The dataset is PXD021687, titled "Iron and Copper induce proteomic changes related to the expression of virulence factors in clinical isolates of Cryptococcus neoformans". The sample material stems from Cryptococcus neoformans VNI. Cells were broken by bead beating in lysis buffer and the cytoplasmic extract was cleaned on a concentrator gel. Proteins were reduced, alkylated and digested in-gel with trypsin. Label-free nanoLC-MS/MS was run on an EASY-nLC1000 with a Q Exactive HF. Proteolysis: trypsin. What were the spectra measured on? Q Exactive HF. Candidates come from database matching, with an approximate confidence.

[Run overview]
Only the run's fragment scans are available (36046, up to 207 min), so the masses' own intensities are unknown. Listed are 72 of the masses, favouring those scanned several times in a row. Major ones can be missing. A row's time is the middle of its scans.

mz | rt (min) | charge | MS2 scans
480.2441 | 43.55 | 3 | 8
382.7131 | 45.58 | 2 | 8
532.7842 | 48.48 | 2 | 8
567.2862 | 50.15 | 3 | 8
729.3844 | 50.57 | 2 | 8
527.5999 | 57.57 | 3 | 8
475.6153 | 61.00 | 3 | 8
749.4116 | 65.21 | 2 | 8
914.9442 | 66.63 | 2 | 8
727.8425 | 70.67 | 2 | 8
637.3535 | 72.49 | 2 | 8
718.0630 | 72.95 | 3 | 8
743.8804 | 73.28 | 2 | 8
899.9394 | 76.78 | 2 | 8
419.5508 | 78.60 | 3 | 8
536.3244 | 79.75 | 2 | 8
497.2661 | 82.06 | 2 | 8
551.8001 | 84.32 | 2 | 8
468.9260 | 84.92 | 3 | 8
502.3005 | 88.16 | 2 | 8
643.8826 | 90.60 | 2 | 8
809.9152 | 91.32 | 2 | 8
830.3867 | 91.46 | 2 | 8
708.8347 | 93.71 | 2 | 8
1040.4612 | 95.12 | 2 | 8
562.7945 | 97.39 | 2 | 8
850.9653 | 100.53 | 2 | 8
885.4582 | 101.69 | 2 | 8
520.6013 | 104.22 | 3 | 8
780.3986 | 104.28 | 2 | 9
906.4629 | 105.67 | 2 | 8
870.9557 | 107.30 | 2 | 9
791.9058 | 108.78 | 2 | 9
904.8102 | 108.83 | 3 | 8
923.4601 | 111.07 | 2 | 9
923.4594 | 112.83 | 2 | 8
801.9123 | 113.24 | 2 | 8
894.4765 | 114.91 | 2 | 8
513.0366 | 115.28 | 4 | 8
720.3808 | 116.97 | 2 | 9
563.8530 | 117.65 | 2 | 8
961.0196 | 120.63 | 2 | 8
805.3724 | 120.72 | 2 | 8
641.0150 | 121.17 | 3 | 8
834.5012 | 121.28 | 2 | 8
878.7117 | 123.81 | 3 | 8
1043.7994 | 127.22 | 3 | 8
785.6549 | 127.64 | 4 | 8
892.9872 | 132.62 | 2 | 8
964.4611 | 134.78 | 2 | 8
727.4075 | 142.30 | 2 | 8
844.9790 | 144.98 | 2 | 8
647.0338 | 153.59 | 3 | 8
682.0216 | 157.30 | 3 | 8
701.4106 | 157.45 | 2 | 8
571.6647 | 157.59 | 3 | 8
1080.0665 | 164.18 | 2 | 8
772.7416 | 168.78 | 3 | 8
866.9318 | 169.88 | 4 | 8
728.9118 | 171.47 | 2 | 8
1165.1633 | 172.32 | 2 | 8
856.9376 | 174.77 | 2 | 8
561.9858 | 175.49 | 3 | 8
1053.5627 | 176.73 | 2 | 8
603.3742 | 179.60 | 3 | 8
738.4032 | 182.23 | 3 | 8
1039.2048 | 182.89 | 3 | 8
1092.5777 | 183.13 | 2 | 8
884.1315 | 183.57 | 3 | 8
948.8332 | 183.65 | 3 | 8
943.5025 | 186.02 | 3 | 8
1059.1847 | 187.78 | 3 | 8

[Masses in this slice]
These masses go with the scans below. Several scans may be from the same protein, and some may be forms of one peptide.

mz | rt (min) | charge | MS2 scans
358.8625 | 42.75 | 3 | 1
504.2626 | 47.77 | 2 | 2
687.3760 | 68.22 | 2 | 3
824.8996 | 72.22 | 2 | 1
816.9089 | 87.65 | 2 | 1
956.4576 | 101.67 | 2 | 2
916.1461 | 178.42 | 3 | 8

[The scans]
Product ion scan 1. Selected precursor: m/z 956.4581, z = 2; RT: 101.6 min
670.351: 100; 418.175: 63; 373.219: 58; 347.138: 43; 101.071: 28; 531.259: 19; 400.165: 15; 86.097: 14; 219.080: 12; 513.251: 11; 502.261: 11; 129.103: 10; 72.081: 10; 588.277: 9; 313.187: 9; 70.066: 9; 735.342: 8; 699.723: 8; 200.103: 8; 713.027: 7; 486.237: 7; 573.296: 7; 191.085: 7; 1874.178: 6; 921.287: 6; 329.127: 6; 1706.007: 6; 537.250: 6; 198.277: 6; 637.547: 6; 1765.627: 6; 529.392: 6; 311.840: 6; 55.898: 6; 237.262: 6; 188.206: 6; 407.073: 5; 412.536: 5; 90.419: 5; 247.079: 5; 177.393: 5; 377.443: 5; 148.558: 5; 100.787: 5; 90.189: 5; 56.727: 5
Peak assignments: 70.066 [P immonium], 86.097 [L/I immonium], 101.071 [Q immonium], 191.085 [a2], 200.103 [internal-QA], 219.080 [b2], 313.187 [internal-QAL], 329.127 [b3-H2O], 347.138 [b3], 373.219 [y3], 400.165 [b4-H2O], 418.175 [b4], 502.261 [y4], 513.251 [b5-H2O], 531.259 [b5], 573.296 [y5], 588.277 [b6], 670.351 [y6], 735.342 [b7]
Interpretation: SMQALGFYC[+57.0215]ALPAEPTR
Conf.: secure, 99%

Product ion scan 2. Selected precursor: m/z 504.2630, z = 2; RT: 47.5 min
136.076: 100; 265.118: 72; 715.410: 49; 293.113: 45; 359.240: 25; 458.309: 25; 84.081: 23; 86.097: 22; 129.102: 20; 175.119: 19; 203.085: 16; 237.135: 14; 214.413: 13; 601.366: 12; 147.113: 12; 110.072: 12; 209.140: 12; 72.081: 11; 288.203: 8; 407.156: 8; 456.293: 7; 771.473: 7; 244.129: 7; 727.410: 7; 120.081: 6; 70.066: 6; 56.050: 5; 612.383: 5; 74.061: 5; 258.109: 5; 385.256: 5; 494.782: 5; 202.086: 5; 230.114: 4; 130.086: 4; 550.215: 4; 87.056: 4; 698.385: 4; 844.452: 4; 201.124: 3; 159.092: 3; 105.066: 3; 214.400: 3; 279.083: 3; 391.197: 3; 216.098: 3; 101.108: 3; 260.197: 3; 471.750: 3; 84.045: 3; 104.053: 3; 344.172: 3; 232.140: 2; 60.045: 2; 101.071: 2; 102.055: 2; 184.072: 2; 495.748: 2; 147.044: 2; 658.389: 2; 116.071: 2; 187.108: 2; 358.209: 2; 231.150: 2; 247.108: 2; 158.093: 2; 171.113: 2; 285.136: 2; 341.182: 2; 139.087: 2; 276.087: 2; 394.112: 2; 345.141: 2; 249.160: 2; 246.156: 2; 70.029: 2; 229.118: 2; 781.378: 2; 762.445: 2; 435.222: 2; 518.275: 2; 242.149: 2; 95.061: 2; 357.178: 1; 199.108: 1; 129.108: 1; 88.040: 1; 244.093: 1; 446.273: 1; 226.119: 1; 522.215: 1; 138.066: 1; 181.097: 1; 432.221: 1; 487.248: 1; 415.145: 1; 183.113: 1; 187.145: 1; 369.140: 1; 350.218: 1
Peak assignments: 72.081 [V immonium], 84.045 [E-H2O immonium], 86.097 [L/I immonium], 87.056 [N immonium], 102.055 [E immonium], 136.076 [Y immonium], 158.093 [y1-NH3], 171.113 [internal-VA], 175.119 [y1], 216.098 [internal-EN-CO], 230.114 [internal-NE[+14.0157]-CO], 244.093 [internal-EN], 258.109 [internal-NE[+14.0157]], 265.118 [a2], 288.203 [y2], 293.113 [b2], 357.178 [internal-NE[+14.0157]V], 358.209 [y6^2], 359.240 [y3], 407.156 [b3], 458.309 [y4], 495.748 [p-NH3^2], 550.215 [b4], 601.366 [y5], 698.385 [y6-NH3], 715.410 [y6], 844.452 [y7]
Interpretation: YENE[+14.0157]VALR
Conf.: probable, 90%

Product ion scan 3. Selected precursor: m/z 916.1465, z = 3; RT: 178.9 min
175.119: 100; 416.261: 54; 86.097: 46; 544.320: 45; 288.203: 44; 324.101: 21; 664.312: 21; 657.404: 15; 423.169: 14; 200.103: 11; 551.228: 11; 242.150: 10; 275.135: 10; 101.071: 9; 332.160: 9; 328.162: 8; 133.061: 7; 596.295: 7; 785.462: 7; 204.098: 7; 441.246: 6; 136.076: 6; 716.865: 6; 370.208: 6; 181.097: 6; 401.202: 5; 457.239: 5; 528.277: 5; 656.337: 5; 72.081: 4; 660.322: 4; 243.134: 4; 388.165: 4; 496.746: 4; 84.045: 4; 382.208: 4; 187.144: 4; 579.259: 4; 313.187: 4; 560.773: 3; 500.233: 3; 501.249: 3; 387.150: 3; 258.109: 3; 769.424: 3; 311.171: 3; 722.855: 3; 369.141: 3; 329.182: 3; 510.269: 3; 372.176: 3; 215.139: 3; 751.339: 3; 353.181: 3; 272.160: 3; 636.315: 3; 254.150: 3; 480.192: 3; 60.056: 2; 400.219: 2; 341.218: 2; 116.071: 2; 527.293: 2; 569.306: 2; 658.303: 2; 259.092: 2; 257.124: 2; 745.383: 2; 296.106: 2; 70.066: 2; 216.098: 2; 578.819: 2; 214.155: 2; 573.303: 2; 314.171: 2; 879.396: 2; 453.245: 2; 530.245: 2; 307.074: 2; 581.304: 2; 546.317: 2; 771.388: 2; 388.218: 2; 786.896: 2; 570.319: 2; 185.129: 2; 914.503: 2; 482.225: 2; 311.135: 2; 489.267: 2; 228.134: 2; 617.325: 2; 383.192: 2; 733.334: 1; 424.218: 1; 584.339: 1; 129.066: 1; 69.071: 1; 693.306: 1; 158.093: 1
Peak assignments: 72.081 [V immonium], 84.045 [E-H2O immonium], 86.097 [L/I immonium], 101.071 [Q immonium], 136.076 [Y immonium], 158.093 [y1-NH3], 175.119 [y1], 185.129 [internal-AL], 200.103 [internal-QA], 214.155 [internal-QL-CO], 215.139 [internal-LE-CO], 216.098 [internal-SQ], 228.134 [internal-VQ], 242.150 [internal-QL], 243.134 [internal-LE], 254.150 [internal-ISA-H2O], 257.124 [internal-QQ], 258.109 [internal-EQ], 259.092 [internal-EE], 272.160 [internal-ISA], 288.203 [y2], 296.106 [a2], 311.171 [internal-QLS-H2O], 313.187 [internal-IQA], 314.171 [internal-ALE], 324.101 [b2], 328.162 [internal-QAQ], 329.182 [internal-QLS], 341.218 [internal-VQL], 369.141 [internal-EEQ-H2O], 370.208 [internal-QIQ], 372.176 [internal-LEE], 387.150 [internal-EEQ], 388.165 [internal-C[+57.0215]VQ], 400.219 [internal-AQIS], 401.202 [internal-SALE], 416.261 [y3], 423.169 [b3], 441.246 [internal-QIQA], 457.239 [internal-QLSQ], 500.233 [internal-LEEQ], 501.249 [internal-C[+57.0215]VQL], 527.293 [y4-NH3], 544.320 [y4], 551.228 [b4], 578.819 [y9^2], 636.315 [a5], 657.404 [y5], 664.312 [b5], 733.334 [b6-H2O], 751.339 [b6], 769.424 [y13-H2O^2], 785.462 [y6], 879.396 [b7], 914.503 [y7]
Interpretation: YC[+57.0215]VQLSQIQAQISALEEQLQQIR
Conf.: secure, 99%

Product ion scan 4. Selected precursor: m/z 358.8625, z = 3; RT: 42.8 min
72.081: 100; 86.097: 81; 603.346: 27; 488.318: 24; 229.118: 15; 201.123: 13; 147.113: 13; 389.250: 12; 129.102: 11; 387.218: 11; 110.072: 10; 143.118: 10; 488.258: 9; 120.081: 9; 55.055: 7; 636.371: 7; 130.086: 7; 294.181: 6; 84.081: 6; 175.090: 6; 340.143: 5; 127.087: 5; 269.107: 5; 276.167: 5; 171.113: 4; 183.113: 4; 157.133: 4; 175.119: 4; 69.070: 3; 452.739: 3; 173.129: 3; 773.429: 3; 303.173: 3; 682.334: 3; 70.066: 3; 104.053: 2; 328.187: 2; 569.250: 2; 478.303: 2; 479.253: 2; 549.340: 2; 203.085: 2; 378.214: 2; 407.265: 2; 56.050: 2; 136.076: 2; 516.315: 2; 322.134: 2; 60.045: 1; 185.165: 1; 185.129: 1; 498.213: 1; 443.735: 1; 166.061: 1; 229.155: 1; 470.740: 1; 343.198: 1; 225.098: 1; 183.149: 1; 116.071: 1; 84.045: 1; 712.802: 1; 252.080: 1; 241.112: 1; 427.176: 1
Peak assignments: 60.045 [S immonium], 72.081 [V immonium], 84.081 [K-NH3 immonium], 86.097 [L/I immonium], 104.053 [M immonium], 110.072 [H immonium], 120.081 [F immonium], 129.102 [y1-H2O], 130.086 [y1-NH3], 143.118 [a2], 147.113 [y1], 157.133 [internal-AL-CO], 171.113 [b2], 175.090 [internal-AM-CO], 185.129 [internal-AL], 203.085 [internal-AM], 225.098 [internal-HS], 241.112 [internal-MH-CO], 269.107 [internal-MH], 294.181 [y2], 340.143 [internal-AMH], 343.198 [internal-SAAL], 378.214 [y7-H2O^2], 387.218 [y7^2], 407.265 [y3], 427.176 [internal-AMHS], 443.735 [y8-H2O^2], 452.739 [y8^2], 478.303 [y4], 479.253 [y9-H2O^2], 488.258 [y9^2], 549.340 [y5], 636.371 [y6], 773.429 [y7]
Interpretation: VAMHSAALFK
Conf.: secure, 99%

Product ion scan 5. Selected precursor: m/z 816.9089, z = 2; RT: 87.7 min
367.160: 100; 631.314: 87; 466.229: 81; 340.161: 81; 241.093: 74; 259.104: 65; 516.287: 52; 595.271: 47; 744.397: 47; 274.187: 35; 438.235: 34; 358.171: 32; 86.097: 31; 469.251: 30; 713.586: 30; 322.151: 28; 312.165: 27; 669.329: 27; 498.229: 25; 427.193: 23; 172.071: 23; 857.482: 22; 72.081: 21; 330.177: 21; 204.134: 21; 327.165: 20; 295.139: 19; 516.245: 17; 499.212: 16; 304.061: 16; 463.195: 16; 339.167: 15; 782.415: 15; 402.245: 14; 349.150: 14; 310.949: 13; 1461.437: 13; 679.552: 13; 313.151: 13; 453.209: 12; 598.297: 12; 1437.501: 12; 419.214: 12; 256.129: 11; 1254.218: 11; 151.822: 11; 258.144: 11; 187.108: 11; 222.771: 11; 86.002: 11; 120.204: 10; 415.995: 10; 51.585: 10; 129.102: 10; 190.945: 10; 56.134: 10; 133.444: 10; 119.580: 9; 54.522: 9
Peak assignments: 72.081 [V immonium], 86.097 [L/I immonium], 172.071 [b2], 187.108 [internal-SV], 241.093 [b3-H2O], 258.144 [internal-VSA], 259.104 [b3], 274.187 [y2], 330.177 [a4], 340.161 [b4-H2O], 358.171 [b4], 402.245 [y3], 427.193 [b5-H2O], 498.229 [b6-H2O], 499.212 [b6-NH3], 516.245 [b6], 516.287 [y4], 631.314 [y5], 744.397 [y6], 857.482 [y7]
Interpretation: GNSVSAMELLDNQRV
Conf.: probable, 90%

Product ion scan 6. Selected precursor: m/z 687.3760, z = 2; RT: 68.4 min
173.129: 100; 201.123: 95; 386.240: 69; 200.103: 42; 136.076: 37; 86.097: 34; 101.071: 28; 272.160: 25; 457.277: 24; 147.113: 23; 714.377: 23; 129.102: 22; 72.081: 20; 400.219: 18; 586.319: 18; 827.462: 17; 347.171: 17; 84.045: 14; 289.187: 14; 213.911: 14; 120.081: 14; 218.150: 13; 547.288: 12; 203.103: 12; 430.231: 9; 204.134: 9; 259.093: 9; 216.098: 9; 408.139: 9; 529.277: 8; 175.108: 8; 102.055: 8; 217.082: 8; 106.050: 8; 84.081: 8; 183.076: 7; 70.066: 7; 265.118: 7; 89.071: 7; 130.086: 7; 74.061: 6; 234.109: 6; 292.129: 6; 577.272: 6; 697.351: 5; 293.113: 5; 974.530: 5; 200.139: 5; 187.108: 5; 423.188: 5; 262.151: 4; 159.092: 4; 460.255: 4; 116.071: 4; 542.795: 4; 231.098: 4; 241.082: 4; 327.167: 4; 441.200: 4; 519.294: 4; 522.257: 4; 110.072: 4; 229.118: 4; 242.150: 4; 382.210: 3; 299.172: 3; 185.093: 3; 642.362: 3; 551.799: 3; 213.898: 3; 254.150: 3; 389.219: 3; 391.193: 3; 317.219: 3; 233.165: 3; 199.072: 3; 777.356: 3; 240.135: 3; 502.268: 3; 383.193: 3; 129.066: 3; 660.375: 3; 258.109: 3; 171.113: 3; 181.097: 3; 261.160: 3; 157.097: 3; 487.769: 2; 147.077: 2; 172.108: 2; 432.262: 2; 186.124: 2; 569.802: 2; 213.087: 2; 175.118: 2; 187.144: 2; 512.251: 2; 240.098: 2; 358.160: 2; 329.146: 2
Peak assignments: 70.066 [P immonium], 72.081 [V immonium], 74.061 [a1], 84.045 [E-H2O immonium], 84.081 [K-NH3 immonium], 86.097 [L/I immonium], 101.071 [Q immonium], 102.055 [E immonium], 120.081 [F immonium], 129.102 [y1-H2O], 130.086 [y1-NH3], 147.113 [y1], 171.113 [internal-VA], 172.108 [internal-AQ-CO], 173.129 [a2], 200.103 [internal-AQ], 200.139 [y2-H2O], 201.123 [b2], 218.150 [y2], 233.165 [internal-FI-CO], 240.098 [internal-QE-H2O], 240.135 [internal-APA], 242.150 [internal-IQ], 254.150 [b3-H2O], 258.109 [internal-QE], 261.160 [internal-FI], 272.160 [b3], 289.187 [y3], 299.172 [internal-VAQ], 329.146 [internal-QEA], 347.171 [internal-AQF], 382.210 [b4-H2O], 383.193 [b4-NH3], 386.240 [y4], 389.219 [internal-QFI], 400.219 [b4], 457.277 [y5], 460.255 [internal-AQFI], 487.769 [y9^2], 519.294 [a5], 529.277 [b5-H2O], 542.795 [y10-H2O^2], 547.288 [b5], 551.799 [y10^2], 586.319 [y6], 642.362 [b6-H2O], 660.375 [b6], 697.351 [y7-NH3], 714.377 [y7], 827.462 [y8], 974.530 [y9]
Interpretation: TVAQFIQEAPAAK
Conf.: secure, 99%

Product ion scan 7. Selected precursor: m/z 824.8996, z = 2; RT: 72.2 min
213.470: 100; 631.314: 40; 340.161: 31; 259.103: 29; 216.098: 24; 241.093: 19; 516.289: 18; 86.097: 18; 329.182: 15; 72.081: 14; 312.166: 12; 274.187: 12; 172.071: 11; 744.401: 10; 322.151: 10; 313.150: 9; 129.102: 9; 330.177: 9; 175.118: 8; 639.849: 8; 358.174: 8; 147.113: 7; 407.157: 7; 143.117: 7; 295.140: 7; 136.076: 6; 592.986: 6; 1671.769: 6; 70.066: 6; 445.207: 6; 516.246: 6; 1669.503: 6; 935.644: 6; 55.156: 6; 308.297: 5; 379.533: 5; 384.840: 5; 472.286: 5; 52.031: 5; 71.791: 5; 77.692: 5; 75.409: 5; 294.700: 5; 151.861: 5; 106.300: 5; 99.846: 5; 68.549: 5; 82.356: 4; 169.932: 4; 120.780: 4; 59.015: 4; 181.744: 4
Against scan 5, the neutral mass is about 15.98 Da heavier. Shared peaks include scan 5's b2, b3, b4, b6, y2, y4, y5 and y6.
Peak assignments: 72.081 [V immonium], 86.097 [L/I immonium], 172.071 [b2], 241.093 [b3-H2O], 259.103 [b3], 274.187 [y2], 330.177 [a4], 340.161 [b4-H2O], 358.174 [b4], 445.207 [b5], 516.246 [b6], 516.289 [y4], 631.314 [y5], 744.401 [y6]
Interpretation: GNSVSAM[+15.9949]ELLDNQRV
Conf.: secure, 99%

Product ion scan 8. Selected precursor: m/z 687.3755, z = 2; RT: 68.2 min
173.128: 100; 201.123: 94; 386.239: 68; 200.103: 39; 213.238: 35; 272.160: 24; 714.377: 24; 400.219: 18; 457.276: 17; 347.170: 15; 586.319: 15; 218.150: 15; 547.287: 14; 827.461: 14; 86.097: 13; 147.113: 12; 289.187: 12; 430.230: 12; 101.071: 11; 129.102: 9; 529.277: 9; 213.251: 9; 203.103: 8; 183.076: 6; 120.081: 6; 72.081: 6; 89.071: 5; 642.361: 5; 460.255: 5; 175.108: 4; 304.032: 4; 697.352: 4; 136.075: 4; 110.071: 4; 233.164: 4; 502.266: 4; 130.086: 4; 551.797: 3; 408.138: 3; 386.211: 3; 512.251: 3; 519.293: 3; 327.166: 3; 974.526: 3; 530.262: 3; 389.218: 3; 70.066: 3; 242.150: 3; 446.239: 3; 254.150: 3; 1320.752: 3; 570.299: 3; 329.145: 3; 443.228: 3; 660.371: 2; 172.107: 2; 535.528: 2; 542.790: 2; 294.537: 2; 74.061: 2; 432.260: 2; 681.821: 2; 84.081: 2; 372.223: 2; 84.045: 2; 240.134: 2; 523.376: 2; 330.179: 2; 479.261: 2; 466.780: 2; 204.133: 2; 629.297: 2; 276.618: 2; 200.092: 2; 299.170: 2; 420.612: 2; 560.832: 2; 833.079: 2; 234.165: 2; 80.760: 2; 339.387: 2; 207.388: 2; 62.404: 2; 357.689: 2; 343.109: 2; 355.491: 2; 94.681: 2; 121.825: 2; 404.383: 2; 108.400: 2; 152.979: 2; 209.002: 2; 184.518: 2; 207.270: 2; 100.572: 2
The same precursor as scan 6 and at about the same time. The peaks in common include that scan's y3, y4, y5, y6, y7, y8, y9 and y10^2.
Peak assignments: 70.066 [P immonium], 72.081 [V immonium], 74.061 [a1], 84.045 [E-H2O immonium], 84.081 [K-NH3 immonium], 86.097 [L/I immonium], 101.071 [Q immonium], 120.081 [F immonium], 129.102 [y1-H2O], 130.086 [y1-NH3], 147.113 [y1], 172.107 [internal-AQ-CO], 173.128 [a2], 200.103 [internal-AQ], 201.123 [b2], 218.150 [y2], 240.134 [internal-APA], 242.150 [internal-IQ], 254.150 [b3-H2O], 272.160 [b3], 289.187 [y3], 299.170 [internal-VAQ], 329.145 [internal-QEA], 347.170 [internal-AQF], 357.689 [y7^2], 372.223 [a4], 386.239 [y4], 389.218 [internal-QFI], 400.219 [b4], 446.239 [internal-VAQF], 457.276 [y5], 460.255 [internal-AQFI], 519.293 [a5], 529.277 [b5-H2O], 530.262 [b5-NH3], 542.790 [y10-H2O^2], 547.287 [b5], 551.797 [y10^2], 586.319 [y6], 642.361 [b6-H2O], 660.371 [b6], 697.352 [y7-NH3], 714.377 [y7], 827.461 [y8], 974.526 [y9]
Interpretation: TVAQFIQEAPAAK
Conf.: secure, 99%

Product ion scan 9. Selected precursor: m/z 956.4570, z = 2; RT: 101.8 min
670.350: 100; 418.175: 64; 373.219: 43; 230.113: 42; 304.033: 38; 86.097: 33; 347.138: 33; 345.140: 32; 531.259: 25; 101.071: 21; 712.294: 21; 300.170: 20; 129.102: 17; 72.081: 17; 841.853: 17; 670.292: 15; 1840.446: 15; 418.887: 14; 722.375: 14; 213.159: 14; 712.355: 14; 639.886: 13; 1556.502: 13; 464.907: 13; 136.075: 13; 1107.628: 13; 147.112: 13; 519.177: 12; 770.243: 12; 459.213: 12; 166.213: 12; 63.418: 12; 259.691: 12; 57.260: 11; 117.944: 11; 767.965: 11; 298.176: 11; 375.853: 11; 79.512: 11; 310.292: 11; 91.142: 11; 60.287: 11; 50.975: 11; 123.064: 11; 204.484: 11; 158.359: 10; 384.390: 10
The same precursor as scan 1 and at about the same time. Recurring here: scan 1's b3, b4, b5, y3 and y6.
Peak assignments: 86.097 [L/I immonium], 101.071 [Q immonium], 136.075 [Y immonium], 347.138 [b3], 373.219 [y3], 418.175 [b4], 531.259 [b5], 670.350 [y6]
Interpretation: SMQALGFYC[+57.0215]ALPAEPTR
Conf.: probable, 90%

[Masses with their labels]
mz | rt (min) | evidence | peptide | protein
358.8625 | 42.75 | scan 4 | VAMHSAALFK | Uncharacterized protein (J9VGD6)
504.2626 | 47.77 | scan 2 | YENE[+14.0157]VALR | KRT10 of Homo sapiens (or a close relative), a contaminant
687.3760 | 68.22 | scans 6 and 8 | TVAQFIQEAPAAK | Uncharacterized protein (J9VGD6)
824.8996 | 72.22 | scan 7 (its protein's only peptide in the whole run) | GNSVSAM[+15.9949]ELLDNQRV | Small nuclear ribonucleoprotein G (J9VXE3) (rests on one peptide)
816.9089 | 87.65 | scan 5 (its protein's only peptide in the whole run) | GNSVSAMELLDNQRV | Small nuclear ribonucleoprotein G (J9VXE3) (rests on one peptide)
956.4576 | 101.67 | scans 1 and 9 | SMQALGFYC[+57.0215]ALPAEPTR | Uncharacterized protein (J9VGD6)
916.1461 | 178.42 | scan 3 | YC[+57.0215]VQLSQIQAQISALEEQLQQIR | KRT10 of Homo sapiens (or a close relative), a contaminant

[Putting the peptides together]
- Scans 1, 4, 6, 8 and 9: 3 peptides of Uncharacterized protein (CNAG_03937, J9VGD6). These scans cover residues 38-50 and 80-106 of its 119 residues.
- Scans 2 and 3: 2 peptides of Keratin, type I cytoskeletal 10 (KRT10, P13645, Homo sapiens), a common contaminant. These scans cover residues 238-245 and 400-422 of its 584 residues.